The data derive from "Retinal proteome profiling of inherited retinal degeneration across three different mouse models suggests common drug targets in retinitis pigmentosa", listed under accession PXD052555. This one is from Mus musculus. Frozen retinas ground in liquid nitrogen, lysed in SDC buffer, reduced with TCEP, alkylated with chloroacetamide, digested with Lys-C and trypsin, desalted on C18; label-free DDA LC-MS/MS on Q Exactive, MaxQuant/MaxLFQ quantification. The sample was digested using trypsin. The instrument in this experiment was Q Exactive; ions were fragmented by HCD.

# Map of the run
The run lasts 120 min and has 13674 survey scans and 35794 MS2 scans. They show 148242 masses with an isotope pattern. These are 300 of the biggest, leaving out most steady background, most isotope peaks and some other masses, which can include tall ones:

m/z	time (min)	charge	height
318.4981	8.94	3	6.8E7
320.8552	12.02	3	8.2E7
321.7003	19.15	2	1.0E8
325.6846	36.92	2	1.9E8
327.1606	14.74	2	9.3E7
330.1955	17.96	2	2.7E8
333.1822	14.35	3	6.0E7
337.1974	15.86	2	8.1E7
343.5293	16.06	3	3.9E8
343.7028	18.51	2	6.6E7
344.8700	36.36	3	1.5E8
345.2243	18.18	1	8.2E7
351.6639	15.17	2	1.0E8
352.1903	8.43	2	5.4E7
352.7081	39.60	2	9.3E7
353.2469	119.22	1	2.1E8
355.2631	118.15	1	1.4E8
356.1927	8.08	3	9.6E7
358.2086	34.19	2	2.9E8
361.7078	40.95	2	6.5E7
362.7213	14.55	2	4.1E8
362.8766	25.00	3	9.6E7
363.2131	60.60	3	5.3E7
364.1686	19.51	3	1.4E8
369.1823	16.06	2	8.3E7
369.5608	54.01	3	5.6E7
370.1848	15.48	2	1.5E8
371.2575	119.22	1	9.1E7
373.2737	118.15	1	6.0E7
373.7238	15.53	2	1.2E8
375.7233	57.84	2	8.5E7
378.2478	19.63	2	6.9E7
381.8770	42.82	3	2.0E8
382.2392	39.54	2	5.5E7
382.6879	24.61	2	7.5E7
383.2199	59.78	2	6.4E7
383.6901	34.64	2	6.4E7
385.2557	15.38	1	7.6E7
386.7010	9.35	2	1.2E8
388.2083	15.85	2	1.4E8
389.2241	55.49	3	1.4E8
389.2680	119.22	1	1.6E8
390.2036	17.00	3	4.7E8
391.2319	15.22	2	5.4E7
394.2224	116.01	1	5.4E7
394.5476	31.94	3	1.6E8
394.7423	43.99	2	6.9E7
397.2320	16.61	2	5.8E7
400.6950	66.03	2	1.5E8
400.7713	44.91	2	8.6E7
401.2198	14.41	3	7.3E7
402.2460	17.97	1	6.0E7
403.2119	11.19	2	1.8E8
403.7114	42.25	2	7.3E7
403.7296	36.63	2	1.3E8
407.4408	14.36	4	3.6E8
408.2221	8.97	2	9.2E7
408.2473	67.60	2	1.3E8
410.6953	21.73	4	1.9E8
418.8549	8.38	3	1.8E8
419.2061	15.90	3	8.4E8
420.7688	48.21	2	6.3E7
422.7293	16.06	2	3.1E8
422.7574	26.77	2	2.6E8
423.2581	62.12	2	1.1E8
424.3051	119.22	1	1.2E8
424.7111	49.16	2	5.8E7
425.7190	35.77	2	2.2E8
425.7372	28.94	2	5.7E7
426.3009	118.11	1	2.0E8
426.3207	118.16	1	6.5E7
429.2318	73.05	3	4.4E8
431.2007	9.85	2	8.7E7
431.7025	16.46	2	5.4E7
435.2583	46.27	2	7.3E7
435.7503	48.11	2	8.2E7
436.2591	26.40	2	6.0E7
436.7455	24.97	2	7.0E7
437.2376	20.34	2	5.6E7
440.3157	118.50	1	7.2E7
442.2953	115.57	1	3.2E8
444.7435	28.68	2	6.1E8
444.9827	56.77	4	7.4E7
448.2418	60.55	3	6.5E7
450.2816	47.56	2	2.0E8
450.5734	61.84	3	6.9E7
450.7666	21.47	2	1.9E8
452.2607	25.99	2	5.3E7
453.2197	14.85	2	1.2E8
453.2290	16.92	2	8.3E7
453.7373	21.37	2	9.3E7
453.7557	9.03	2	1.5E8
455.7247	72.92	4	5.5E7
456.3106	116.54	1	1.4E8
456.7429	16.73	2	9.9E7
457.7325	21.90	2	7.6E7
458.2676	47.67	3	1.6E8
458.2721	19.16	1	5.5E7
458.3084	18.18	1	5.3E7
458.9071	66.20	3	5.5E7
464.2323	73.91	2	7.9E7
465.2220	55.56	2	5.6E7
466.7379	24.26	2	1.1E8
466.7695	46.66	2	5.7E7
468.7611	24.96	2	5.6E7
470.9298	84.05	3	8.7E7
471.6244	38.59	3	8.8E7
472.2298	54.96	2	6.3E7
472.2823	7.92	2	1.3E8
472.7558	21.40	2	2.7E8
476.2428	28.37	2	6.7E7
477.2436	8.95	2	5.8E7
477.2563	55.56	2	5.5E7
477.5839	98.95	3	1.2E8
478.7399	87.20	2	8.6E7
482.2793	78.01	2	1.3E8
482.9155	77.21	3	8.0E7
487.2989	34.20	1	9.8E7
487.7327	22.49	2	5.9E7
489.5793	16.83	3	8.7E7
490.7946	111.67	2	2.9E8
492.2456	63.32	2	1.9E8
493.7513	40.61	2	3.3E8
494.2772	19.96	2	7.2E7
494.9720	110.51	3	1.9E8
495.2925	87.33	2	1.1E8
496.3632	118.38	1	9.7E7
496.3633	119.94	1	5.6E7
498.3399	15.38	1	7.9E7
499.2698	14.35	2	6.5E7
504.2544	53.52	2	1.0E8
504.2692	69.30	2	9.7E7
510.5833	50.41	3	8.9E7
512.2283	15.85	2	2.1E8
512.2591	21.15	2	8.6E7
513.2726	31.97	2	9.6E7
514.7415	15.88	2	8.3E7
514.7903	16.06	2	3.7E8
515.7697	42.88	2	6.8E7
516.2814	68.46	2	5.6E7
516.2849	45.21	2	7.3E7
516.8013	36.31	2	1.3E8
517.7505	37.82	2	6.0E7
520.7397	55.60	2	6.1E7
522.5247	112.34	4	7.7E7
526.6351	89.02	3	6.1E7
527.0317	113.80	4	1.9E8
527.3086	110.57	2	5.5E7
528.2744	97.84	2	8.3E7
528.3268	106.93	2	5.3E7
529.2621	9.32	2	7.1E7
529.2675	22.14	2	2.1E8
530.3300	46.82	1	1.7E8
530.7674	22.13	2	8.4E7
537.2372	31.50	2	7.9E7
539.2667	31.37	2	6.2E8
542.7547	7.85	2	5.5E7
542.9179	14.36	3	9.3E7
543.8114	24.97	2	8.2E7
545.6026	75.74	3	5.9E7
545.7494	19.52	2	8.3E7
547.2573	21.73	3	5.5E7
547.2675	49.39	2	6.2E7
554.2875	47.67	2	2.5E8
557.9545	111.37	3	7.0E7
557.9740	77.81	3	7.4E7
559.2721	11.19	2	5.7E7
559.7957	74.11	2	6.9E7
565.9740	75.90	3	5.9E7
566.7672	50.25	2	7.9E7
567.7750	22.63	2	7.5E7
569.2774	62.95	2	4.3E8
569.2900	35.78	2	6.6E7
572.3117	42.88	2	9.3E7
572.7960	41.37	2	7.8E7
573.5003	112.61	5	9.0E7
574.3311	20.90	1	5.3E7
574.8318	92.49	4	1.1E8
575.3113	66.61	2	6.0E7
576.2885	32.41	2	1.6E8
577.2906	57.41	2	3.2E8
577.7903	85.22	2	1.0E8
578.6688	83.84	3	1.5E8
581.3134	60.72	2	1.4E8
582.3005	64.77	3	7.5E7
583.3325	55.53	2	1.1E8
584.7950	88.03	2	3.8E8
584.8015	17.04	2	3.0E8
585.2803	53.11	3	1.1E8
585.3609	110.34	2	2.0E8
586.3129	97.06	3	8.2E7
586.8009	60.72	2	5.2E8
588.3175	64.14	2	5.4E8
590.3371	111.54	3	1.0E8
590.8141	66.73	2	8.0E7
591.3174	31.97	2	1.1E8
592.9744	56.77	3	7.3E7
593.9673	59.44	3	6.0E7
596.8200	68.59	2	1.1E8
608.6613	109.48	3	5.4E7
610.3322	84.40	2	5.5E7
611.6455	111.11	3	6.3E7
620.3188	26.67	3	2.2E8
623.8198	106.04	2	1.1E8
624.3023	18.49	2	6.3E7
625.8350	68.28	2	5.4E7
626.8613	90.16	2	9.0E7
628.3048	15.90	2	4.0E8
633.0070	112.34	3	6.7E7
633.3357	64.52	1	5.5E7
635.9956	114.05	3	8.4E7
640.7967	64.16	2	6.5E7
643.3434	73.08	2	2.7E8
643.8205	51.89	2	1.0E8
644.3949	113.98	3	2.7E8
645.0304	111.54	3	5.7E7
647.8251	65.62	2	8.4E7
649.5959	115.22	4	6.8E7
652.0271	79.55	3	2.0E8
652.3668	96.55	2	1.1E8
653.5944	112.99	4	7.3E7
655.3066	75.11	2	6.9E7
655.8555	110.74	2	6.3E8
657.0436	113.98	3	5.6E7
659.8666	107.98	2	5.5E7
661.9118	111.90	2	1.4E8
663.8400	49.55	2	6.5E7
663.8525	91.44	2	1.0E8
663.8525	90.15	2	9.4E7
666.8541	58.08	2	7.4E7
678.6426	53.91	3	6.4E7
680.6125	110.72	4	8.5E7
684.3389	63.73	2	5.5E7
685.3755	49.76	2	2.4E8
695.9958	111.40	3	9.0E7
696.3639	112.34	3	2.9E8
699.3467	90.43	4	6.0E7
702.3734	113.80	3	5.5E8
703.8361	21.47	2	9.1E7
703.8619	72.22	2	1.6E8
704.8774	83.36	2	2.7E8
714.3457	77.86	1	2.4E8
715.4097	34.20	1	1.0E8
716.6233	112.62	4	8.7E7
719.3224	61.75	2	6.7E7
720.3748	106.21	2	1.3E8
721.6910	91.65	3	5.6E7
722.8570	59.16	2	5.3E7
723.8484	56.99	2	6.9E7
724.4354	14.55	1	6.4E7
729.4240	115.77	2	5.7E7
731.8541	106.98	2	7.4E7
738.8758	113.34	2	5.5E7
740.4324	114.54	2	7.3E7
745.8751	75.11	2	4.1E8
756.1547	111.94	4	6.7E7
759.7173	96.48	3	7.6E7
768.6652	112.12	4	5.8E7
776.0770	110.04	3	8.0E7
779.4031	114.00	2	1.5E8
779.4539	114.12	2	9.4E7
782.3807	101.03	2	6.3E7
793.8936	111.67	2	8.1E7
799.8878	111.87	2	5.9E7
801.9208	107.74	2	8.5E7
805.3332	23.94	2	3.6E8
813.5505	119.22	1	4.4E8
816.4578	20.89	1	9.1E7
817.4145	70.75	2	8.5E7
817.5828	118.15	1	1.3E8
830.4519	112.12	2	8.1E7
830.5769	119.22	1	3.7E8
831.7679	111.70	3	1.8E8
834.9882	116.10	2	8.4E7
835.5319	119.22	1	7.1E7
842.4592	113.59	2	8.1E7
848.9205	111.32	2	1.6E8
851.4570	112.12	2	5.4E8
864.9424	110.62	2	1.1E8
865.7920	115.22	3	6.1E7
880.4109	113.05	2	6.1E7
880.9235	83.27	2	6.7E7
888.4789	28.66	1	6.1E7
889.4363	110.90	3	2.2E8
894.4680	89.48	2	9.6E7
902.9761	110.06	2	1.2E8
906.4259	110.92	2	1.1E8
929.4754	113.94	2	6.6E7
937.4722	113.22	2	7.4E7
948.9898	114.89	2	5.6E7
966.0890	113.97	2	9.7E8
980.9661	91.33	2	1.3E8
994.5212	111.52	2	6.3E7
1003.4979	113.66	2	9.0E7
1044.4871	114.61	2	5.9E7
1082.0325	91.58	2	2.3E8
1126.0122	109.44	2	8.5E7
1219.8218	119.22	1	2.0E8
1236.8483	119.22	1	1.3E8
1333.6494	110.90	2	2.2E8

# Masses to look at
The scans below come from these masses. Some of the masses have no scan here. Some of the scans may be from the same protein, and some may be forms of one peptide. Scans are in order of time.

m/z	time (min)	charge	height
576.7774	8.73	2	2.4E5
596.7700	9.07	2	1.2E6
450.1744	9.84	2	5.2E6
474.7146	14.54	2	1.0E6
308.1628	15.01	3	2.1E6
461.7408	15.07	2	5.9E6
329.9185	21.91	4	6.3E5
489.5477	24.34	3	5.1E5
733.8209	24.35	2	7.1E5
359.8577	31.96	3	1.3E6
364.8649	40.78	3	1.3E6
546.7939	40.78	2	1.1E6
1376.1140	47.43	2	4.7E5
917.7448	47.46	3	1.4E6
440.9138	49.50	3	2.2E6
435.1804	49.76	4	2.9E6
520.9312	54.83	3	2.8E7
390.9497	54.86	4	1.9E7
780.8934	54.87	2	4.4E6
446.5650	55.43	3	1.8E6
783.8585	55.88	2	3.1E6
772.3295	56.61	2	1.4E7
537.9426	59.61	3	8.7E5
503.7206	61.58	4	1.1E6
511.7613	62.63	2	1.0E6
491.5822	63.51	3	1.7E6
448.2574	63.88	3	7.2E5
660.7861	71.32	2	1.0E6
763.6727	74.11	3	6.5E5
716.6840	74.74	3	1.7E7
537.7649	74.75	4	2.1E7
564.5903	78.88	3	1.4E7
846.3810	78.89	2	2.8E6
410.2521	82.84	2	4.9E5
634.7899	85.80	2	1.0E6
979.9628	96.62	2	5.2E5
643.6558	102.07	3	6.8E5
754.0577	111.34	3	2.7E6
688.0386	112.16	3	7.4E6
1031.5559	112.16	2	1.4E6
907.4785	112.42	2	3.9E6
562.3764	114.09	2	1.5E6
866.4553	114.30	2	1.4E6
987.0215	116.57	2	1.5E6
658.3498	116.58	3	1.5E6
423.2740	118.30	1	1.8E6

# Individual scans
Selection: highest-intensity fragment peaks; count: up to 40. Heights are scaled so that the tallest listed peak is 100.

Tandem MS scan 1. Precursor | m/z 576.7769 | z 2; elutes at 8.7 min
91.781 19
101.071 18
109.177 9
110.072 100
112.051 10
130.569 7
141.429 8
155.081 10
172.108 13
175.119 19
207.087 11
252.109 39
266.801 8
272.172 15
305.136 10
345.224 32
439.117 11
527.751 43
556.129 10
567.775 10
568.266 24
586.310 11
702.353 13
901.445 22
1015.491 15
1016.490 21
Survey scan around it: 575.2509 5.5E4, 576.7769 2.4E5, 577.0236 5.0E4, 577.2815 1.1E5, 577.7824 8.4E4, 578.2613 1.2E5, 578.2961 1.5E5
Explained peaks: 175.119 -> y1 +R; 345.224 -> y3 +GL; 702.353 -> y7; 901.445 -> y9 +AQ; 1015.491 -> y10 +N; 252.109 -> b2 +HN; 305.136 -> b3-H2O; 567.775 -> p-H2O++; 568.266 -> p-NH3++; 101.071 -> Q immonium; 110.072 -> H immonium
Candidate: HNAQGQGN[+0.9840]GLR 98%

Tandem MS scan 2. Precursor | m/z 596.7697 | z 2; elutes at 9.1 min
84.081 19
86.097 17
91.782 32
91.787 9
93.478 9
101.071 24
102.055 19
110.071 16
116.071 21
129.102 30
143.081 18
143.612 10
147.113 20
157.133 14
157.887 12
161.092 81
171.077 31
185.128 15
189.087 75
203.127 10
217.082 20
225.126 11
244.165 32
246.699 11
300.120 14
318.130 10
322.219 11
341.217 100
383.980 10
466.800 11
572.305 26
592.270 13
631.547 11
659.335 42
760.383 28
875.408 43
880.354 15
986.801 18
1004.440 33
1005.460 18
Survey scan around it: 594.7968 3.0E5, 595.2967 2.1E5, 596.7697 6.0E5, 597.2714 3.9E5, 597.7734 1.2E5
Explained peaks: 147.113 -> y1 +K; 244.165 -> y2 +P; 341.217 -> y3 +P; 572.305 -> y6 +SGS; 659.335 -> y7 +S; 760.383 -> y8 +T; 875.408 -> y9 +D; 189.087 -> b2 +TS; 318.130 -> b3 +E; 129.102 -> y1-H2O; 171.077 -> b2-H2O; 300.120 -> b3-H2O; 161.092 -> a2; 217.082 -> internal SE; 84.081 -> K-NH3 immonium; 102.055 -> E immonium
Candidate: TSEDTSSGSPPK 99%

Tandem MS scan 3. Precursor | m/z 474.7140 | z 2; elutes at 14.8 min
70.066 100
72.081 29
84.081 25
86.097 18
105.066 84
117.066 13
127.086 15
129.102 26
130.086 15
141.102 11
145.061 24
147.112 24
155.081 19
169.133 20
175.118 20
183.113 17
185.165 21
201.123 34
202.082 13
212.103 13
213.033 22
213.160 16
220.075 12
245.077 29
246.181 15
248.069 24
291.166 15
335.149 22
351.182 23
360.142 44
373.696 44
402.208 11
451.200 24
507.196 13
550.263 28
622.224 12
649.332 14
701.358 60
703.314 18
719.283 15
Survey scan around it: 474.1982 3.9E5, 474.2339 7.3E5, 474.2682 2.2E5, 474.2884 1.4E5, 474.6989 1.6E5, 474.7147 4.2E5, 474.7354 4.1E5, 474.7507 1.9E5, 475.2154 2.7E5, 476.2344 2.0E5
Explained peaks: none
Candidate: none found

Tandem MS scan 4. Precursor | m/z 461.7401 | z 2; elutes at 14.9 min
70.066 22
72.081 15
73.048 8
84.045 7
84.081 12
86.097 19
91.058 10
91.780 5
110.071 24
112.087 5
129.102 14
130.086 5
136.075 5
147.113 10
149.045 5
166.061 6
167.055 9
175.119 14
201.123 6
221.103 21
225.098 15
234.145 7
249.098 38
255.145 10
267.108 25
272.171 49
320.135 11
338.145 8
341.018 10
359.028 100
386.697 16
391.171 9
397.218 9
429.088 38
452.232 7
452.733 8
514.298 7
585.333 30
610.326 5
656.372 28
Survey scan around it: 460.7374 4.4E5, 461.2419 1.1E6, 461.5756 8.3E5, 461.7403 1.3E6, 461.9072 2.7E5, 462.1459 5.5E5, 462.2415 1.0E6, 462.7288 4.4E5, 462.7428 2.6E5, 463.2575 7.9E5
Explained peaks: 175.119 -> y1 +R; 272.171 -> y2 +P; 514.298 -> y4 +LE; 585.333 -> y5 +A; 656.372 -> y6 +A; 397.218 -> y7++ +H; 267.108 -> b2 +EH; 338.145 -> b3 +A; 255.145 -> y2-NH3; 249.098 -> b2-H2O; 320.135 -> b3-H2O; 391.171 -> b4-H2O; 452.733 -> p-H2O++; 70.066 -> P immonium; 84.045 -> E-H2O immonium; 86.097 -> L/I immonium; 110.071 -> H immonium; 112.087 -> R-NH3 immonium
Candidate: EHAALEPR 99%

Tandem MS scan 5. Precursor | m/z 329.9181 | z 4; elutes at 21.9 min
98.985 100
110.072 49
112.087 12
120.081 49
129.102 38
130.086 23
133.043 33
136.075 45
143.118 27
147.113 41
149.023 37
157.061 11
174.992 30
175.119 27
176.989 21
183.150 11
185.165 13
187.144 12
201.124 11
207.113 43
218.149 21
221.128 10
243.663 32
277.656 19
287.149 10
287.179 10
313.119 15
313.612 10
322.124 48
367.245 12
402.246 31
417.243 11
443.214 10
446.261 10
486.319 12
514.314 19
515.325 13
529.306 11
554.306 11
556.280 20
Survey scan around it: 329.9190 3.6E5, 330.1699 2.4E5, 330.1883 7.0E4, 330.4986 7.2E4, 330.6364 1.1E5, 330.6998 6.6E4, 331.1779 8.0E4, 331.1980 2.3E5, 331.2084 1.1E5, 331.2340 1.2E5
Explained peaks: 147.113 -> y1 +K; 556.280 -> y5; 129.102 -> y1-H2O; 130.086 -> y1-NH3; 207.113 -> a2; 367.245 -> internal RPI; 514.314 -> internal FRPI; 110.072 -> H immonium; 112.087 -> R-NH3 immonium; 120.081 -> F immonium; 133.043 -> C(cam) immonium
Candidate: SFRPIC[+57.0215]SANHK 60%

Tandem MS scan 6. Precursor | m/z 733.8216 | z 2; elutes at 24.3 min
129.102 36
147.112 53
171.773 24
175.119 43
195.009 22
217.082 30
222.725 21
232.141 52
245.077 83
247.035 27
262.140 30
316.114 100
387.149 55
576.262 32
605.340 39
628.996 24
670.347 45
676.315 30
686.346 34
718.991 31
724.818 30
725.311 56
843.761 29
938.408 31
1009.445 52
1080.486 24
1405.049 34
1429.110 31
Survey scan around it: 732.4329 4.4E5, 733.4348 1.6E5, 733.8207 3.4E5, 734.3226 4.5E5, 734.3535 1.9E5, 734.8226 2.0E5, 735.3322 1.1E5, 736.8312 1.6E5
Explained peaks: 147.112 -> y1 +K; 262.140 -> y2 +D; 686.346 -> y8; 938.408 -> y10 +TE[+21.9819]; 1009.445 -> y11 +A; 1080.486 -> y12 +A; 576.262 -> y13++ +A; 676.315 -> y15++ +EA; 245.077 -> b2 +DE; 316.114 -> b3 +A; 387.149 -> b4 +A; 129.102 -> y1-H2O; 217.082 -> a2; 724.818 -> p-H2O++; 725.311 -> p-NH3++
Candidate: DEAAAATEPGAGAADK and a sodium ion in place of a proton (+21.982 Da), position not fixed by the fragments 90%

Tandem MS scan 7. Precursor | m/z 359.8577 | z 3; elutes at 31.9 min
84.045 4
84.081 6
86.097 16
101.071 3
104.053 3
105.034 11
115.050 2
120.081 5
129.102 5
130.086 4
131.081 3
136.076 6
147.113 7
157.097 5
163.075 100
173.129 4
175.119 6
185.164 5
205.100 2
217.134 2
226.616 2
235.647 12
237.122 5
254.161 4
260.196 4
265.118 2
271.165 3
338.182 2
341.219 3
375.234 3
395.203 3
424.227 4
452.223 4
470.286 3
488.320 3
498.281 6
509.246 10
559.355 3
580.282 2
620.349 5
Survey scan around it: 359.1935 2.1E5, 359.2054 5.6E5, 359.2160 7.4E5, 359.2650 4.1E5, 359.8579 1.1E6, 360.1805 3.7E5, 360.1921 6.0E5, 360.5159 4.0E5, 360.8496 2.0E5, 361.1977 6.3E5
Explained peaks: 175.119 -> y1 +R; 338.182 -> y2 +Y; 395.203 -> y3 +G; 452.223 -> y4 +G; 226.616 -> y4++; 509.246 -> y5 +G; 580.282 -> y6 +A; 254.161 -> b2 +PR; 498.281 -> b4 +PF; 470.286 -> a4; 120.081 -> F immonium; 136.076 -> Y immonium
Candidate: PRPFAGGGYR 99%

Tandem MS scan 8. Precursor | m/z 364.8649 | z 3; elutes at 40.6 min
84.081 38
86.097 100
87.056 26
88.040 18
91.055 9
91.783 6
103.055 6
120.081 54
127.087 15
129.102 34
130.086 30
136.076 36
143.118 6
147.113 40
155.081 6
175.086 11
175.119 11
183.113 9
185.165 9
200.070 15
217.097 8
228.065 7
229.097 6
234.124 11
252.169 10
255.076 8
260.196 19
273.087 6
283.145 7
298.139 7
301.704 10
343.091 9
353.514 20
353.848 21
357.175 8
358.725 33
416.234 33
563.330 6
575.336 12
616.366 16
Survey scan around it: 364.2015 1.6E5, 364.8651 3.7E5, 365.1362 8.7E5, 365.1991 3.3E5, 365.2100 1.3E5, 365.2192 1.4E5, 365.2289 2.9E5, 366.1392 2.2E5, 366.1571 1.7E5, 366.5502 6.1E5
Explained peaks: 147.113 -> y1 +K; 260.196 -> y2 +L; 252.169 -> y4++ +RS; 301.704 -> y5++ +V; 358.725 -> y6++ +N; 416.234 -> y7++ +D; 129.102 -> y1-H2O; 130.086 -> y1-NH3; 87.056 -> a1; 234.124 -> a2; 84.081 -> K-NH3 immonium; 86.097 -> L/I immonium; 88.040 -> D immonium; 120.081 -> F immonium
Candidate: NFDNVRSLK 99%

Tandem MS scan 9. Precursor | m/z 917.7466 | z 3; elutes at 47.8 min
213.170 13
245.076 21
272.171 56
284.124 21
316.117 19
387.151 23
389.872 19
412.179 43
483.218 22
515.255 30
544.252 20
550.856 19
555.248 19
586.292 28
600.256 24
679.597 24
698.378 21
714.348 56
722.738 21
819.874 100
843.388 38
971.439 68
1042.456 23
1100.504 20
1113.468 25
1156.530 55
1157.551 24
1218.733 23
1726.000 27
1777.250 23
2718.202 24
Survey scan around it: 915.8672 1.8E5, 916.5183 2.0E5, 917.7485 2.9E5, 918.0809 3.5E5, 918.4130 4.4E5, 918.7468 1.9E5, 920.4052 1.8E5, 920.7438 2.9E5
Explained peaks: 272.171 -> y2 +PR; 515.255 -> y5 +GGE; 586.292 -> y6 +A; 714.348 -> y8 +GA; 843.388 -> y9 +E; 971.439 -> y11 +GA; 1156.530 -> y14 +GGA; 819.874 -> y19++; 245.076 -> b2 +DE; 316.117 -> b3 +A; 387.151 -> b4 +A; 600.256 -> b7 +AAA; 1042.456 -> b13; 1113.468 -> b14 +A; 284.124 -> internal PGE; 412.179 -> internal PGEQ; 483.218 -> internal PGEQA
Candidate: DEAAAAAGGEGAAAPGEQAGGAGAEGAAGGEPR 90%

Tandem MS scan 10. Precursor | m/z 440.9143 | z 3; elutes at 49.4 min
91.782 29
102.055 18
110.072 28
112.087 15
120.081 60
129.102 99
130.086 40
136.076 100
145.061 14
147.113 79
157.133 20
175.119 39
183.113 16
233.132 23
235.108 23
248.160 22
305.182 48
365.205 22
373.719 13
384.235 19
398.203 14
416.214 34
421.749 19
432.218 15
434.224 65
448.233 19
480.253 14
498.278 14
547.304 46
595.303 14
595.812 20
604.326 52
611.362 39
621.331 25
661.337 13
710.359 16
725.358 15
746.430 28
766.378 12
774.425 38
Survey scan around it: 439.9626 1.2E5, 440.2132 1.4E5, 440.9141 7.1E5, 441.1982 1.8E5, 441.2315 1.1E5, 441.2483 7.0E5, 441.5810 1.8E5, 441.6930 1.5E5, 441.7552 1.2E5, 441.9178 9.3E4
Explained peaks: 147.113 -> y1 +K; 248.160 -> y2 +T; 305.182 -> y3 +G; 434.224 -> y4 +E; 547.304 -> y5 +I; 365.205 -> y9+++; 604.326 -> y10++ +N; 384.235 -> b3 +LNR; 611.362 -> b5 +LN; 774.425 -> b6 +Y; 129.102 -> y1-H2O; 130.086 -> y1-NH3; 416.214 -> y4-H2O; 595.812 -> y10-NH3++; 746.430 -> a6; 498.278 -> internal NRLN; 102.055 -> E immonium; 112.087 -> R-NH3 immonium; 136.076 -> Y immonium
Candidate: LNRLNYIEGTK 99%

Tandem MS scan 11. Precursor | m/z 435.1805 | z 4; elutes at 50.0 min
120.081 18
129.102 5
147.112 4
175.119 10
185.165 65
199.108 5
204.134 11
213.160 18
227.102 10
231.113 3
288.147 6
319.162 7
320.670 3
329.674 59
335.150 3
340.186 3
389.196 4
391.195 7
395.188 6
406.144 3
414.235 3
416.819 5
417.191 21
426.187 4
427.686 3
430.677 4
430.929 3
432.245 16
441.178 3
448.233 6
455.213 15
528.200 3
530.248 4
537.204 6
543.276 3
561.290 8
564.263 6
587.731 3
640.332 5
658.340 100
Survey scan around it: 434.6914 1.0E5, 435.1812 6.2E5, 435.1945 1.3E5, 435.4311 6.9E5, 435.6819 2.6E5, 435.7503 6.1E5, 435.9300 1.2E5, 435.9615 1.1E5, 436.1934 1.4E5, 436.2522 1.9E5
Explained peaks: 175.119 -> y1 +R; 528.200 -> y4 +VSE[+37.9469]; 537.204 -> y9++; 587.731 -> y10++ +T; 288.147 -> b2 +RM; 417.191 -> b3 +E; 564.263 -> b4 +F; 389.196 -> a3; 430.677 -> p-H2O++++; 430.929 -> p-NH3++++; 120.081 -> F immonium
Candidate: RMEFTSSC[+57.0215]PNVSER + a calcium ion in place of two protons (+37.947 Da) (site open) 40%

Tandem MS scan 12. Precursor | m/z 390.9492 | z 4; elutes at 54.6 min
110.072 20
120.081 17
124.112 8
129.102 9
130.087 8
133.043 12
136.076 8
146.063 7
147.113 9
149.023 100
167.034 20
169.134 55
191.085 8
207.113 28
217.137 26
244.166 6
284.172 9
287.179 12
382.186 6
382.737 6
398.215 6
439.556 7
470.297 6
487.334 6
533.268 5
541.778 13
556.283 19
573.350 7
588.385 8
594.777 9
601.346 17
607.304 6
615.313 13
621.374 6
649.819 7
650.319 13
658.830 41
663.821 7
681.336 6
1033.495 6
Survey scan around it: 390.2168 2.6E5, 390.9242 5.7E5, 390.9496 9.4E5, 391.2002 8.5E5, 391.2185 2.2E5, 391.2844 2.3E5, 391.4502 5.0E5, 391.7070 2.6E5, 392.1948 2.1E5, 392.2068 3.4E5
Explained peaks: 147.113 -> y1 +K; 284.172 -> y2 +H; 398.215 -> y3 +N; 556.283 -> y5 +SA; 541.778 -> y9++; 615.313 -> y10++ +F; 658.830 -> y11++ +S; 439.556 -> y11+++; 129.102 -> y1-H2O; 130.087 -> y1-NH3; 533.268 -> y9-NH3++; 649.819 -> y11-H2O++; 650.319 -> y11-NH3++; 217.137 -> a2; 110.072 -> H immonium; 120.081 -> F immonium; 133.043 -> C(cam) immonium
Candidate: LMSFRPIC[+57.0215]SANHK 99%

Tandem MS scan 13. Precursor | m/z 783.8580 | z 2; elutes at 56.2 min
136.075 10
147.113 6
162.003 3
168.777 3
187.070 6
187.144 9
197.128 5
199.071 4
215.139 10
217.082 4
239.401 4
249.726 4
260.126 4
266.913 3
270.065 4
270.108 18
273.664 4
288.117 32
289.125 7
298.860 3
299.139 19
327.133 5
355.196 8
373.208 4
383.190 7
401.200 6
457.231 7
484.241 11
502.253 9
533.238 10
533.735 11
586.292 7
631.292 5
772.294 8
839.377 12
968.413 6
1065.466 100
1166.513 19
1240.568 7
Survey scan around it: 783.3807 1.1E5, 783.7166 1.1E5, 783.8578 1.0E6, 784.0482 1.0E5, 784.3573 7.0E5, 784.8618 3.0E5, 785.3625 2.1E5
Explained peaks: 147.113 -> y1 +K; 839.377 -> y6; 968.413 -> y7 +E; 1065.466 -> y8 +P; 533.238 -> y8++; 1166.513 -> y9 +T; 187.070 -> b2 +AD; 288.117 -> b3 +T; 401.200 -> b4 +L; 502.253 -> b5 +T; 631.292 -> y10-H2O++; 270.108 -> b3-H2O; 383.190 -> b4-H2O; 484.241 -> b5-H2O; 260.126 -> a3; 373.208 -> a4; 187.144 -> internal TL-CO; 197.128 -> internal TL-H2O; 199.071 -> internal DT-H2O; 215.139 -> internal TL; 217.082 -> internal DT; 772.294 -> internal PEEC[+57.0215]QQ; 533.735 -> y8++ isotope
Candidate: ADTLTPEEC[+57.0215]QQFK 99%

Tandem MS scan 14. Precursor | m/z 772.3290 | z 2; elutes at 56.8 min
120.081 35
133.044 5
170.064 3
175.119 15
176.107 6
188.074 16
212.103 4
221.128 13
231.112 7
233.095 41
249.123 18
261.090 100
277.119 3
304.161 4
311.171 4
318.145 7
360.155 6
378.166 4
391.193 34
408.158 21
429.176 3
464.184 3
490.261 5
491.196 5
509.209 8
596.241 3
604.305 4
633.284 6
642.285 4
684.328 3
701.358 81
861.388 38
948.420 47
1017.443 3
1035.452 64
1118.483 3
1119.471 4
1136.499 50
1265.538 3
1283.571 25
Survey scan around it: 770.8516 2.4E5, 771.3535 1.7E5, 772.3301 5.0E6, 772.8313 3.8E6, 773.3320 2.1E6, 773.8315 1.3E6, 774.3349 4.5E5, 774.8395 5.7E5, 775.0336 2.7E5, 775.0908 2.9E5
Explained peaks: 175.119 -> y1 +R; 304.161 -> y2 +E; 391.193 -> y3 +S; 490.261 -> y4 +V; 604.305 -> y5 +N; 701.358 -> y6 +P; 861.388 -> y7 +C[+57.0215]; 948.420 -> y8 +S; 1035.452 -> y9 +S; 1136.499 -> y10 +T; 1283.571 -> y11 +F; 642.285 -> y11++; 261.090 -> b2 +ME; 408.158 -> b3 +F; 509.209 -> b4 +T; 596.241 -> b5 +S; 684.328 -> y6-NH3; 1017.443 -> y9-H2O; 1118.483 -> y10-H2O; 1119.471 -> y10-NH3; 633.284 -> y11-H2O++; 491.196 -> b4-H2O; 233.095 -> a2; 212.103 -> internal PN; 221.128 -> internal FT-CO; 231.112 -> internal FT-H2O; 249.123 -> internal FT; 277.119 -> internal EF; 311.171 -> internal PNV; 360.155 -> internal EFT-H2O; 378.166 -> internal EFT; 120.081 -> F immonium; 133.044 -> C(cam) immonium
Candidate: MEFTSSC[+57.0215]PNVSER 99%

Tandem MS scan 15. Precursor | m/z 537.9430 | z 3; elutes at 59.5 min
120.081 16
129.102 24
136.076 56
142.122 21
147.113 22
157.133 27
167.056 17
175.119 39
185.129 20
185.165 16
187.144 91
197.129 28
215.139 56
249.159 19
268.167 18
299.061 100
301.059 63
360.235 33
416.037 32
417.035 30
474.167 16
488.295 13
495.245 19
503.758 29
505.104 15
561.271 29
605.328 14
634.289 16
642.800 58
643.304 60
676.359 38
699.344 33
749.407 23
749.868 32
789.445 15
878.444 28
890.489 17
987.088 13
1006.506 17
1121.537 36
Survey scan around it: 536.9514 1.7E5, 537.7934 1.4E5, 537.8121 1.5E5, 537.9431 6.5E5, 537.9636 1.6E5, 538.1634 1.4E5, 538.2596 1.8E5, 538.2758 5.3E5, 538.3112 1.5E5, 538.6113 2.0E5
Explained peaks: 175.119 -> y1 +R; 360.235 -> y3 +GK; 488.295 -> y4 +Q; 749.407 -> y6 +NF; 878.444 -> y7 +E; 1006.506 -> y8 +Q; 503.758 -> y8++; 1121.537 -> y9 +D; 561.271 -> y9++; 642.800 -> y10++ +Y; 699.344 -> y11++ +I; 749.868 -> y12++ +T; 215.139 -> b2 +IT; 495.245 -> y8-NH3++; 634.289 -> y10-NH3++; 197.129 -> b2-H2O; 187.144 -> a2; 120.081 -> F immonium; 136.076 -> Y immonium; 643.304 -> y10++ isotope
Candidate: ITIYDQENFQGKR 99%

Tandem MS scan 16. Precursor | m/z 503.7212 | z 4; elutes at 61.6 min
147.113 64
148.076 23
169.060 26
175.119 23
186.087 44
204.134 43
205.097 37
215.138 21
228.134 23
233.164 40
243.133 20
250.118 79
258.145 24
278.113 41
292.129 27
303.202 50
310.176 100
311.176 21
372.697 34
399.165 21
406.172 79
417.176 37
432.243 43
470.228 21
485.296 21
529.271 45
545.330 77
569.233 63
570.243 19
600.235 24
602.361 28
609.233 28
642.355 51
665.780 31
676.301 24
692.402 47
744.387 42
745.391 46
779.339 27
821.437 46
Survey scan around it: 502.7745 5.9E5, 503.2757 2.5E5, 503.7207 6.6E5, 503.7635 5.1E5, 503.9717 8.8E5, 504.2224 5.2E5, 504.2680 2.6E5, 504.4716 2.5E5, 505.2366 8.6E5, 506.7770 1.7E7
Explained peaks: 147.113 -> y1 +K; 310.176 -> y2 +Y; 676.301 -> y6; 609.233 -> y10++; 665.780 -> y11++ +L; 278.113 -> b2 +[+57.0215]-GY; 406.172 -> b3 +Q; 569.233 -> b4 +Y; 600.235 -> y10-H2O++; 250.118 -> a2
Candidate: [+57.0215]-GYQYILEC[+57.0215]DHHGGDYK 75%

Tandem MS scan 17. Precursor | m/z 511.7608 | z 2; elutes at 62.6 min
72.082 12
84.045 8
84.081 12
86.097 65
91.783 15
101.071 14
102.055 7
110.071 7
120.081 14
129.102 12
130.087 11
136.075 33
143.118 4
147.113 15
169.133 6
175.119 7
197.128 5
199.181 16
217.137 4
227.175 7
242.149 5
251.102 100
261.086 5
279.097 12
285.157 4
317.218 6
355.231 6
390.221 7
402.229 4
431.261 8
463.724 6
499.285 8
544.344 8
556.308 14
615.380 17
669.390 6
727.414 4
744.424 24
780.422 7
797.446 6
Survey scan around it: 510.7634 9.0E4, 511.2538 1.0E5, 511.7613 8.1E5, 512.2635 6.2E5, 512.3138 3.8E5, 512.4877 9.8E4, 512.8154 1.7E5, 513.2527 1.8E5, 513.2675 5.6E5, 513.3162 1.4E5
Explained peaks: 147.113 -> y1 +K; 317.218 -> y3 +GL; 431.261 -> y4 +N; 544.344 -> y5 +L; 615.380 -> y6 +A; 744.424 -> y7 +E; 279.097 -> b2 +DY; 129.102 -> y1-H2O; 130.087 -> y1-NH3; 261.086 -> b2-H2O; 251.102 -> a2; 285.157 -> internal LNG; 84.045 -> E-H2O immonium; 84.081 -> K-NH3 immonium; 86.097 -> L/I immonium; 102.055 -> E immonium; 136.075 -> Y immonium
Candidate: DYEALNGLK 99%
Probable co-eluting peptide: ILQLGPPGTK (2+, m/z 512.31): 227.175 -> b2; 355.231 -> b3; 499.285 -> y5; 556.308 -> y6; 669.390 -> y7; 797.446 -> y8

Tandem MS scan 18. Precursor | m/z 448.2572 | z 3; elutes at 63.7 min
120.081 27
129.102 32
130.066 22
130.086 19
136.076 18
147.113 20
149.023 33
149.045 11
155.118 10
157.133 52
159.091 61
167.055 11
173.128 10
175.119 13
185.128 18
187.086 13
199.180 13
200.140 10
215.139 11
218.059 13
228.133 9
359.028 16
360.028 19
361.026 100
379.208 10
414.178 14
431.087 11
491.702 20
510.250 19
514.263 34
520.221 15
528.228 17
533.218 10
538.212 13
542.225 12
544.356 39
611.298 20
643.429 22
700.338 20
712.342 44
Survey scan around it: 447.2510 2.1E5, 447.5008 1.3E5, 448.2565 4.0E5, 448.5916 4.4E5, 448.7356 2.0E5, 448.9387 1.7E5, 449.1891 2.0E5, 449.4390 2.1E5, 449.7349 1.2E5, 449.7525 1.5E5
Explained peaks: 147.113 -> y1 +K; 544.356 -> y4 +QRL; 643.429 -> y5 +V; 514.263 -> b4; 700.338 -> b5 +W; 129.102 -> y1-H2O; 130.086 -> y1-NH3; 200.140 -> y3-NH3++; 159.091 -> W immonium
Candidate: DRELWVQRLK 90%
Probable co-eluting peptide: ALTTMGFR (2+, m/z 448.74): 175.119 -> y1; 185.128 -> b2; 379.208 -> y3; 510.250 -> y4; 611.298 -> y5; 712.342 -> y6

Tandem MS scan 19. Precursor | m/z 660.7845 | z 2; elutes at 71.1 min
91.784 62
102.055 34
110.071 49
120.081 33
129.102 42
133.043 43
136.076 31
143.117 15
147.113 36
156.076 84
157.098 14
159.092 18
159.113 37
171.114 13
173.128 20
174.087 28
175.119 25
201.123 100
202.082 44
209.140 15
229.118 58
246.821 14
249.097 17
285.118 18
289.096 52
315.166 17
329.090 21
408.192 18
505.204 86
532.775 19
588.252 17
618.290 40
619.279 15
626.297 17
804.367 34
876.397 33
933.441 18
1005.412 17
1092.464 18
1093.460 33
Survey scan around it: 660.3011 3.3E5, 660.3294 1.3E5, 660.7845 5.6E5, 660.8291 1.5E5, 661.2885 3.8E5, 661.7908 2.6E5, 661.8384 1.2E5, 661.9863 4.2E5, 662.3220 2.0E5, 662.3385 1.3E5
Explained peaks: 156.076 -> y1 +H; 285.118 -> y2 +E; 505.204 -> y4 +GY; 618.290 -> y5 +I; 804.367 -> y6 +W; 1092.464 -> y9 +C[+57.0215]GA; 229.118 -> b2 +VE; 201.123 -> a2; 143.117 -> internal IG-CO; 171.114 -> internal IG; 289.096 -> internal C[+57.0215]GA; 102.055 -> E immonium; 110.071 -> H immonium; 133.043 -> C(cam) immonium; 136.076 -> Y immonium; 159.092 -> W immonium
Candidate: VEC[+57.0215]GAWIGYEH 99%

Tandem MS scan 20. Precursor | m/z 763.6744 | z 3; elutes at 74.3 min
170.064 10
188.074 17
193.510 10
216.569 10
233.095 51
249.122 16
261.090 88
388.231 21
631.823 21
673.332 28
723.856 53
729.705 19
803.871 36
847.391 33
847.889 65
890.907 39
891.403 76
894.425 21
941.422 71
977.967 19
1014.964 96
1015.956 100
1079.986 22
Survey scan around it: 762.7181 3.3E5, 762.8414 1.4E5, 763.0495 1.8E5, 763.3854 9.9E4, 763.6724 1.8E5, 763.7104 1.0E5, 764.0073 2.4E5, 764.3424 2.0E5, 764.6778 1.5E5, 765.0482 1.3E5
Explained peaks: 388.231 -> y3 +NVR; 723.856 -> y12++; 803.871 -> y13++ +C[+57.0215]; 847.391 -> y14++ +S; 890.907 -> y15++ +S; 941.422 -> y16++ +T; 1014.964 -> y17++ +F; 261.090 -> b2 +ME; 233.095 -> a2; 249.122 -> internal FT; 847.889 -> y14++ isotope; 891.403 -> y15++ isotope
Candidate: MEFTSSC[+57.0215]PNVSERNFDNVR 90%

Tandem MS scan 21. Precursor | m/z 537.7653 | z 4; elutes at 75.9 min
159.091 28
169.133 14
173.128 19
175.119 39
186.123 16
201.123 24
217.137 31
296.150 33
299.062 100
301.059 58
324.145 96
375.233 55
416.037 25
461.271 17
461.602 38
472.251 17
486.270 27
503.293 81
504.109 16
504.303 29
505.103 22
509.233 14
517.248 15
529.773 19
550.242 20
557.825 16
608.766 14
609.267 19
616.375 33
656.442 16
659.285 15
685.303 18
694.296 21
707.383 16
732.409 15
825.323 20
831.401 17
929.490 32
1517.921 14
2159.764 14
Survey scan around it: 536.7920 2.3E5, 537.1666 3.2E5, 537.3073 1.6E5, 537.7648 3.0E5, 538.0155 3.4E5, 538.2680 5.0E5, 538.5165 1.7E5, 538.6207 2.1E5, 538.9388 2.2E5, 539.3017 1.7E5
Explained peaks: 175.119 -> y1 +R; 375.233 -> y3 +SI; 503.293 -> y4 +Q; 616.375 -> y5 +I; 324.145 -> b2 +HW; 550.242 -> b4 +PE; 608.766 -> b10++; 659.285 -> b11++ +T; 486.270 -> y4-NH3; 694.296 -> b12-NH3++; 296.150 -> a2; 173.128 -> internal SI-CO; 201.123 -> internal SI; 159.091 -> W immonium; 609.267 -> b10++ isotope
Candidate: HWPEWGSHAQTSQIQSIR 90%

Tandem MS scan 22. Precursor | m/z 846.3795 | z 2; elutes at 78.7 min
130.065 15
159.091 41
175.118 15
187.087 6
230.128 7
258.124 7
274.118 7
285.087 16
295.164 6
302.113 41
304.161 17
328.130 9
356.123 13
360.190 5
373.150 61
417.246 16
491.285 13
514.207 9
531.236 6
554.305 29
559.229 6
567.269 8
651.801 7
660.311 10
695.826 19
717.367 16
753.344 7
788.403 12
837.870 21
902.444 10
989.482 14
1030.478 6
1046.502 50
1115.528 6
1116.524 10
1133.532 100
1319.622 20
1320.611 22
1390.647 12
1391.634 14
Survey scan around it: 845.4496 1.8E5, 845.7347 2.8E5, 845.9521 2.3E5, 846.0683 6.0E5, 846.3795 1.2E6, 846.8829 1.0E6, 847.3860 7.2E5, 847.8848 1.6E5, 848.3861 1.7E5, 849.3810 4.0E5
Explained peaks: 175.118 -> y1 +R; 304.161 -> y2 +E; 417.246 -> y3 +I; 554.305 -> y4 +H; 717.367 -> y5 +Y; 788.403 -> y6 +A; 902.444 -> y7 +N; 989.482 -> y8 +S; 1046.502 -> y9 +G; 1133.532 -> y10 +S; 567.269 -> y10++; 1319.622 -> y11 +W; 660.311 -> y11++; 1390.647 -> y12 +A; 695.826 -> y12++; 753.344 -> y13++ +D; 302.113 -> b2 +WD; 373.150 -> b3 +A; 559.229 -> b4 +W; 1115.528 -> y10-H2O; 651.801 -> y11-NH3++; 274.118 -> a2; 531.236 -> a4; 837.870 -> p-NH3++; 230.128 -> internal AW-CO; 258.124 -> internal AW; 159.091 -> W immonium
Candidate: WDAWSGSNAYHIER 99%

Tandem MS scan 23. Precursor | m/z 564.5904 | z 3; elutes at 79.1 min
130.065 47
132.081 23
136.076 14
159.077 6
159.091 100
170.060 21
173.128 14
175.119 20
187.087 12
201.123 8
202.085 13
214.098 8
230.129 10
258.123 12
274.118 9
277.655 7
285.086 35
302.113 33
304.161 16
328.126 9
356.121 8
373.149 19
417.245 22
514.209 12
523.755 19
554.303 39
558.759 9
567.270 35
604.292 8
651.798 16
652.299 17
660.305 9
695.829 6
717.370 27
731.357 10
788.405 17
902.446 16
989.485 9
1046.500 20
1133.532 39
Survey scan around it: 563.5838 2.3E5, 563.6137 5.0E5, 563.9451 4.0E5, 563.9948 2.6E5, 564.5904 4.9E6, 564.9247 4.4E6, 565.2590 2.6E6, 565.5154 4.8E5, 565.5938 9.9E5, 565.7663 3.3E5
The same neutral mass as scan 22, in a different charge state and at about the same time. Shared peaks include that scan's y6, y7, y8, y9, y10, y10++, y11++ and y12++.
Explained peaks: 175.119 -> y1 +R; 304.161 -> y2 +E; 417.245 -> y3 +I; 554.303 -> y4 +H; 277.655 -> y4++; 717.370 -> y5 +Y; 788.405 -> y6 +A; 902.446 -> y7 +N; 989.485 -> y8 +S; 1046.500 -> y9 +G; 523.755 -> y9++; 1133.532 -> y10 +S; 567.270 -> y10++; 660.305 -> y11++ +W; 695.829 -> y12++ +A; 302.113 -> b2 +WD; 373.149 -> b3 +A; 558.759 -> y10-NH3++; 651.798 -> y11-NH3++; 274.118 -> a2; 230.129 -> internal AW-CO; 258.123 -> internal AW; 136.076 -> Y immonium; 159.091 -> W immonium; 652.299 -> y11-NH3++ isotope
Candidate: WDAWSGSNAYHIER 99%

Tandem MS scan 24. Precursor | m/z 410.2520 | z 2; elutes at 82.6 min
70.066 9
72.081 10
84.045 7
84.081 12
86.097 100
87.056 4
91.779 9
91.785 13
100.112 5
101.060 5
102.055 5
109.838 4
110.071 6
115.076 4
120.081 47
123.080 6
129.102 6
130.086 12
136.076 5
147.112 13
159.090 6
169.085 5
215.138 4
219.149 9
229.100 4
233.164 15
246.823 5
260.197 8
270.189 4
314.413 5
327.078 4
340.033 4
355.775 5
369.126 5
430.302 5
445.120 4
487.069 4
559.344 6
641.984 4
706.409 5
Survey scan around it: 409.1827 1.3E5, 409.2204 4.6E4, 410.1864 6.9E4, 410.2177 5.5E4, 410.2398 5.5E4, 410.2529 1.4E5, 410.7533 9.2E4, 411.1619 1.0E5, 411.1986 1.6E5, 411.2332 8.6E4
Explained peaks: none
Candidate: none found

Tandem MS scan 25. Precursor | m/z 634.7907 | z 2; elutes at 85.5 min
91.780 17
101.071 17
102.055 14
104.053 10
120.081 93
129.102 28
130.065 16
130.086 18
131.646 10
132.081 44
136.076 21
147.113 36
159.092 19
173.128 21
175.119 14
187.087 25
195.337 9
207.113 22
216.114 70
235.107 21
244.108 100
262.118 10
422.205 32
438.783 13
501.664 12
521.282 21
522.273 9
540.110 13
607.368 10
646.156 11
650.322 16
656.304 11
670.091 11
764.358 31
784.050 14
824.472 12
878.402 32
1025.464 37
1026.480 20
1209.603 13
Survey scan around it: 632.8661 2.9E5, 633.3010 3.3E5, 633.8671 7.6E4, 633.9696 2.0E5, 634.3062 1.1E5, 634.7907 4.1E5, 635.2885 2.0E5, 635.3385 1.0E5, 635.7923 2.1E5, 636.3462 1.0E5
Explained peaks: 147.113 -> y1 +K; 422.205 -> y4 +GSM; 521.282 -> y5 +V; 650.322 -> y6 +E; 764.358 -> y7 +N; 878.402 -> y8 +N; 1025.464 -> y9 +F; 244.108 -> b2 +GW; 129.102 -> y1-H2O; 130.086 -> y1-NH3; 216.114 -> a2; 262.118 -> internal FN; 102.055 -> E immonium; 104.053 -> M immonium; 120.081 -> F immonium; 159.092 -> W immonium
Candidate: GWFNNEVGSMK 99%

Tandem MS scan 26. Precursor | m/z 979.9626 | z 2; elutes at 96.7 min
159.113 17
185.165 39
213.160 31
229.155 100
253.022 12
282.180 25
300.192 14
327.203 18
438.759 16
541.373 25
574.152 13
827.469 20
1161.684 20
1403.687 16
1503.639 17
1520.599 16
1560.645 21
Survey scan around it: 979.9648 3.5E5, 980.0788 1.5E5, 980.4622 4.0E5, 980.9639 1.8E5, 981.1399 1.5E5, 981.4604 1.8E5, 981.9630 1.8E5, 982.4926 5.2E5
Explained peaks: 229.155 -> y2 +PI; 1503.639 -> y12; 1560.645 -> y13 +G; 213.160 -> b2 +IV; 300.192 -> b3 +S; 282.180 -> b3-H2O; 185.165 -> a2
Candidate: IVSVGDDQEIHVYDC[+57.0215]PI 90%

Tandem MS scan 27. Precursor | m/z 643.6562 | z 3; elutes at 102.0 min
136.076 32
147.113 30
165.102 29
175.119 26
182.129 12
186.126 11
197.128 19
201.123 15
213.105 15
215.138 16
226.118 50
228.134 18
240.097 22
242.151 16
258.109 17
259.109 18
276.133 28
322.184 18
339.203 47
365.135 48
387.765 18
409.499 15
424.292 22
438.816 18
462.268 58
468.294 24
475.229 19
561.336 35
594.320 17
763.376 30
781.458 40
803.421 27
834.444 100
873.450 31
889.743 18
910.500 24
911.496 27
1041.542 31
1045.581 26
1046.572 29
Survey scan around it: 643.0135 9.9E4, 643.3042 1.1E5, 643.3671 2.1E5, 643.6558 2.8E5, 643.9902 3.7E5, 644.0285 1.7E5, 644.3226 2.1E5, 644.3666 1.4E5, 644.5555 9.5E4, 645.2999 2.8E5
Explained peaks: 147.113 -> y1 +K; 468.294 -> y4 +AHL; 781.458 -> y7 +AEI; 910.500 -> y8 +E; 1041.542 -> y9 +M; 276.133 -> b2 +FQ; 259.109 -> b2-NH3; 911.496 -> y8 isotope
Candidate: FQQVQEQMEAEIAHLK 90%

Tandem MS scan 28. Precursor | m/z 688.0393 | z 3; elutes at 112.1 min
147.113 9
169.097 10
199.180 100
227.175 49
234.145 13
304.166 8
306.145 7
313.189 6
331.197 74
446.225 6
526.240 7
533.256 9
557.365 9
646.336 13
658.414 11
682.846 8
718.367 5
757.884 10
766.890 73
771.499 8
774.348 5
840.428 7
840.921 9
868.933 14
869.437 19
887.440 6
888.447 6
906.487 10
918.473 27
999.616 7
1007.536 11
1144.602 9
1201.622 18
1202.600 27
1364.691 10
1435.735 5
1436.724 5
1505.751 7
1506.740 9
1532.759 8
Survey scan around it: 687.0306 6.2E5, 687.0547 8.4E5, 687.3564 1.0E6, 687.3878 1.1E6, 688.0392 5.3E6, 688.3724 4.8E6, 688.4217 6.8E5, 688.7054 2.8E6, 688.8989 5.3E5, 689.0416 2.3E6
Explained peaks: 147.113 -> y1 +K; 234.145 -> y2 +S; 331.197 -> y3 +P; 446.225 -> y4 +D; 533.256 -> y5 +S; 646.336 -> y6 +L; 906.487 -> y8 +FI; 1007.536 -> y9 +T; 1144.602 -> y10 +H; 1201.622 -> y11 +G; 1364.691 -> y12 +Y; 682.846 -> y12++; 1435.735 -> y13 +A; 718.367 -> y13++; 1532.759 -> y14 +P; 766.890 -> y14++; 840.428 -> y15++ +F; 868.933 -> y16++ +G; 918.473 -> y17++ +V; 227.175 -> b2 +LI; 313.189 -> y3-H2O; 757.884 -> y14-H2O++; 199.180 -> a2; 169.097 -> internal PA; 304.166 -> internal VGF; 526.240 -> internal PAYGH; 869.437 -> y16++ isotope
Candidate: LIVGFPAYGHTFILSDPSK 99%

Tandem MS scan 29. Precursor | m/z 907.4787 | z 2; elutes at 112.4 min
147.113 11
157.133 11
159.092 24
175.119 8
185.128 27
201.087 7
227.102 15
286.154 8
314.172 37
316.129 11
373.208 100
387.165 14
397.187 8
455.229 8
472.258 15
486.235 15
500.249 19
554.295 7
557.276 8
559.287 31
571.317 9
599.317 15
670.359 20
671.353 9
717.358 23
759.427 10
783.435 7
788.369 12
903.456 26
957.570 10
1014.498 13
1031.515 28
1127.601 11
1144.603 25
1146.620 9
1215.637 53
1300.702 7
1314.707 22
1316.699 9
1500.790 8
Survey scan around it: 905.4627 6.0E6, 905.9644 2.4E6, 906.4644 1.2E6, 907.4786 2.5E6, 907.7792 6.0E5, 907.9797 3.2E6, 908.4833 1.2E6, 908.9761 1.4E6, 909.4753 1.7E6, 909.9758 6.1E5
Explained peaks: 147.113 -> y1 +K; 373.208 -> y3 +PE; 559.287 -> y4 +W; 717.358 -> y6 +SA; 903.456 -> y8 +SV; 1031.515 -> y9 +Q; 1144.603 -> y10 +I; 1215.637 -> y11 +A; 1314.707 -> y12 +V; 1500.790 -> y13 +W; 185.128 -> b2 +LA; 314.172 -> b3 +E; 500.249 -> b4 +W; 599.317 -> b5 +V; 670.359 -> b6 +A; 783.435 -> b7 +I; 1014.498 -> y9-NH3; 157.133 -> a2; 472.258 -> a4; 201.087 -> internal AE; 227.102 -> internal PE; 286.154 -> internal WV; 316.129 -> internal EW; 387.165 -> internal AEW; 486.235 -> internal AEWV; 159.092 -> W immonium
Candidate: LAEWVAIQSVSAWPEK 99%

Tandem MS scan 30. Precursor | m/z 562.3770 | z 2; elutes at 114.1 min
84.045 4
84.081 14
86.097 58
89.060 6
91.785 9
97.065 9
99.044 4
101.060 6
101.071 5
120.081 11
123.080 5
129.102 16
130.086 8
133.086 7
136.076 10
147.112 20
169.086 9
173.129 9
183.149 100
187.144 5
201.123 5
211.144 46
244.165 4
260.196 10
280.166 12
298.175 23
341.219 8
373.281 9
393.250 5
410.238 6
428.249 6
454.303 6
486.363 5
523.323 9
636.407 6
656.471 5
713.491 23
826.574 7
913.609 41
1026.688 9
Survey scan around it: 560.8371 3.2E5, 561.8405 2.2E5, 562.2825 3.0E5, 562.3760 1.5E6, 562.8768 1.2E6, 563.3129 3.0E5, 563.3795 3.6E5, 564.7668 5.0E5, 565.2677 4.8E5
Explained peaks: 147.112 -> y1 +K; 260.196 -> y2 +L; 373.281 -> y3 +I; 486.363 -> y4 +I; 656.471 -> y6 +GI; 713.491 -> y7 +G; 826.574 -> y8 +I; 913.609 -> y9 +S; 1026.688 -> y10 +L; 211.144 -> b2 +PL; 298.175 -> b3 +S; 129.102 -> y1-H2O; 130.086 -> y1-NH3; 280.166 -> b3-H2O; 393.250 -> b4-H2O; 183.149 -> a2; 173.129 -> internal LS-CO; 201.123 -> internal LS; 341.219 -> internal IGGI; 84.081 -> K-NH3 immonium; 86.097 -> L/I immonium
Candidate: PLSIGGIIILK 99%

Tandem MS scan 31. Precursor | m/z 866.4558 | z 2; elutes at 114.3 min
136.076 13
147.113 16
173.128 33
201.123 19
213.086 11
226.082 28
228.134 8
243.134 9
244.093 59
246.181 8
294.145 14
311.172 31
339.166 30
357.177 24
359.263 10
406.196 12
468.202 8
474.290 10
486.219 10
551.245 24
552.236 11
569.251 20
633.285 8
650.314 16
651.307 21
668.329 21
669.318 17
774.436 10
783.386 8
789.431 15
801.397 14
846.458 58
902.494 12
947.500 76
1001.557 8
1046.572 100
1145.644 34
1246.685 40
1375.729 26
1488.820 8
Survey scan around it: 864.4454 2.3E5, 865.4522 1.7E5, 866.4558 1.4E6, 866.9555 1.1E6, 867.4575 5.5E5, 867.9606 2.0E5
Explained peaks: 147.113 -> y1 +K; 246.181 -> y2 +V; 359.263 -> y3 +L; 474.290 -> y4 +D; 789.431 -> y7 +SLD; 846.458 -> y8 +G; 947.500 -> y9 +T; 1046.572 -> y10 +V; 1145.644 -> y11 +V; 1246.685 -> y12 +T; 1375.729 -> y13 +E; 1488.820 -> y14 +I; 244.093 -> b2 +EN; 357.177 -> b3 +I; 486.219 -> b4 +E; 226.082 -> b2-H2O; 339.166 -> b3-H2O; 468.202 -> b4-H2O; 569.251 -> b5-H2O; 668.329 -> b6-H2O; 669.318 -> b6-NH3; 173.128 -> internal TV-CO; 201.123 -> internal TV; 228.134 -> internal NI; 243.134 -> internal IE
Candidate: ENIETVVTGSLDDLVK 99%

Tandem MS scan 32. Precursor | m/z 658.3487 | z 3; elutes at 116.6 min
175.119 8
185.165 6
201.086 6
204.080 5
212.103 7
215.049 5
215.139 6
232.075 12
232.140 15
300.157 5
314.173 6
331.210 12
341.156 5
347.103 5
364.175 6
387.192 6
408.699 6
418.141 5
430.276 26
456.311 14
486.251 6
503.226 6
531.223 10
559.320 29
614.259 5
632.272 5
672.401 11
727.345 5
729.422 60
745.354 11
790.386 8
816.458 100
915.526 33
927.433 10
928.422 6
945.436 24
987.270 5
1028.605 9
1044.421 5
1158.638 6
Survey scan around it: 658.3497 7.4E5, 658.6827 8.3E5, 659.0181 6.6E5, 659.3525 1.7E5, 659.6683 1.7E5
Explained peaks: 175.119 -> y1 +R; 232.140 -> y2 +G; 331.210 -> y3 +V; 430.276 -> y4 +V; 559.320 -> y5 +E; 672.401 -> y6 +L; 729.422 -> y7 +G; 816.458 -> y8 +S; 915.526 -> y9 +V; 1028.605 -> y10 +L; 232.075 -> b2 +AC[+57.0215]; 418.141 -> b4 +AD; 531.223 -> b5 +I; 632.272 -> b6 +T; 745.354 -> b7 +L; 945.436 -> b9 +AE; 614.259 -> b6-H2O; 727.345 -> b7-H2O; 927.433 -> b9-H2O; 204.080 -> a2; 503.226 -> a5; 201.086 -> internal AE; 215.139 -> internal IT; 300.157 -> internal ADI; 314.173 -> internal LAE; 347.103 -> internal C[+57.0215]AD
Candidate: AC[+57.0215]ADITLAELVSGLEVVGR 99%

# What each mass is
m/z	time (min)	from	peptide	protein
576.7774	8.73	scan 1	HNAQGQGN[+0.9840]GLR	Ppm1a
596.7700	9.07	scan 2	TSEDTSSGSPPK	Api5
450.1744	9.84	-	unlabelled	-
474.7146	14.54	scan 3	unlabelled	-
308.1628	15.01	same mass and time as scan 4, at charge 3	EHAALEPR	Aco2
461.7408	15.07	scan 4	EHAALEPR	Aco2
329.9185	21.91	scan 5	SFRPIC[+57.0215]SANHK (uncertain)	Cryba1, if the peptide is right
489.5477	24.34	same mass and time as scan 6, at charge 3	DEAAAATEPGAGAADK + a sodium ion in place of a proton (+21.982 Da) (site open)	Marcks
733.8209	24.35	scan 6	DEAAAATEPGAGAADK with a sodium ion in place of a proton (+21.982 Da); the site is not settled	Marcks
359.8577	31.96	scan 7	PRPFAGGGYR	Nsfl1c
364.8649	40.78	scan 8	NFDNVRSLK	Cryba1
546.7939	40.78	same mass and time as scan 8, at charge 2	NFDNVRSLK	Cryba1
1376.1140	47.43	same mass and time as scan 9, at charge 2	DEAAAAAGGEGAAAPGEQAGGAGAEGAAGGEPR	Marcks
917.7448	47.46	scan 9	DEAAAAAGGEGAAAPGEQAGGAGAEGAAGGEPR	Marcks
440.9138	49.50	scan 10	LNRLNYIEGTK	Cndp2
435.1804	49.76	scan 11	RMEFTSSC[+57.0215]PNVSER, carrying a calcium ion in place of two protons (+37.947 Da) at an undetermined site (only a guess)	Cryba1, if the peptide is right
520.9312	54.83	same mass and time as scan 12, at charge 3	LMSFRPIC[+57.0215]SANHK	Cryba1
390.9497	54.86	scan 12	LMSFRPIC[+57.0215]SANHK	Cryba1
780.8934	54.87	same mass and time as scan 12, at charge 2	LMSFRPIC[+57.0215]SANHK	Cryba1
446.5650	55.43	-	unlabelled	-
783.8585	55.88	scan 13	ADTLTPEEC[+57.0215]QQFK	Septin7
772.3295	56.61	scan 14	MEFTSSC[+57.0215]PNVSER	Cryba1
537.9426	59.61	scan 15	ITIYDQENFQGKR	Cryba1
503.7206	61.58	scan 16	[+57.0215]-GYQYILEC[+57.0215]DHHGGDYK (uncertain)	Cryba1, if the peptide is right
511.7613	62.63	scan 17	DYEALNGLK	Chil3 (or a close relative)
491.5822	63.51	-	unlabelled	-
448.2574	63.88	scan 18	DRELWVQRLK	Ufc1
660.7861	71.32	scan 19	VEC[+57.0215]GAWIGYEH	Cryba1
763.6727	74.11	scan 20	MEFTSSC[+57.0215]PNVSERNFDNVR	Cryba1
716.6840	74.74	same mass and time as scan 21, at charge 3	HWPEWGSHAQTSQIQSIR	Cryba1
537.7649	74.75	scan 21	HWPEWGSHAQTSQIQSIR	Cryba1
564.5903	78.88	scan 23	WDAWSGSNAYHIER	Cryba1
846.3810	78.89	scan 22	WDAWSGSNAYHIER	Cryba1
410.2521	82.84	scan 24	unlabelled	-
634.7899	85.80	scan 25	GWFNNEVGSMK	Cryba1
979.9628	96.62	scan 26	IVSVGDDQEIHVYDC[+57.0215]PI	Skic8
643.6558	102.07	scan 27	FQQVQEQMEAEIAHLK	Ktn1
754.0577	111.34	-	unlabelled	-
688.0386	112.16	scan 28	LIVGFPAYGHTFILSDPSK	Chil3 (or a close relative)
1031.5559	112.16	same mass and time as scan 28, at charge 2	LIVGFPAYGHTFILSDPSK	Chil3 (or a close relative)
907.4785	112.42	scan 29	LAEWVAIQSVSAWPEK	Cndp2
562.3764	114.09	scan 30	PLSIGGIIILK	Psmd1
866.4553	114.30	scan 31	ENIETVVTGSLDDLVK	Skic8
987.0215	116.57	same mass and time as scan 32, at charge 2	AC[+57.0215]ADITLAELVSGLEVVGR	Gnb3
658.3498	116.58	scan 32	AC[+57.0215]ADITLAELVSGLEVVGR	Gnb3
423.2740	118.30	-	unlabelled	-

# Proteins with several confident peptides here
- Scans 6 and 9: 2 peptides of Myristoylated alanine-rich C-kinase substrate (Marcks, P26645). These scans cover residues 86-101 and 187-219 of its 309 residues.
- Scans 8, 12, 14, 15, 19, 20, 21, 22, 23 and 25: 9 peptides of Beta-crystallin A1 (Cryba1, P02525). These scans cover residues 16-61, 79-105, 135-145 and 177-194 of its 198 residues. Scans 5, 11 and 16 may belong here too.
- Scans 10 and 29: 2 peptides of Cytosolic non-specific dipeptidase (Cndp2, Q9D1A2). These scans cover residues 22-37 and 451-461 of its 475 residues.
- Scans 17 and 28: 2 peptides of Chitinase-like protein 3 (Chil3, O35744). These scans cover residues 76-84 and 260-278 of its 398 residues. Each could also come from a close relative.
- Scans 26 and 31: 2 peptides of Superkiller complex protein 8 (Skic8, Q9ERF3). These scans cover residues 30-45 and 289-305 of its 305 residues.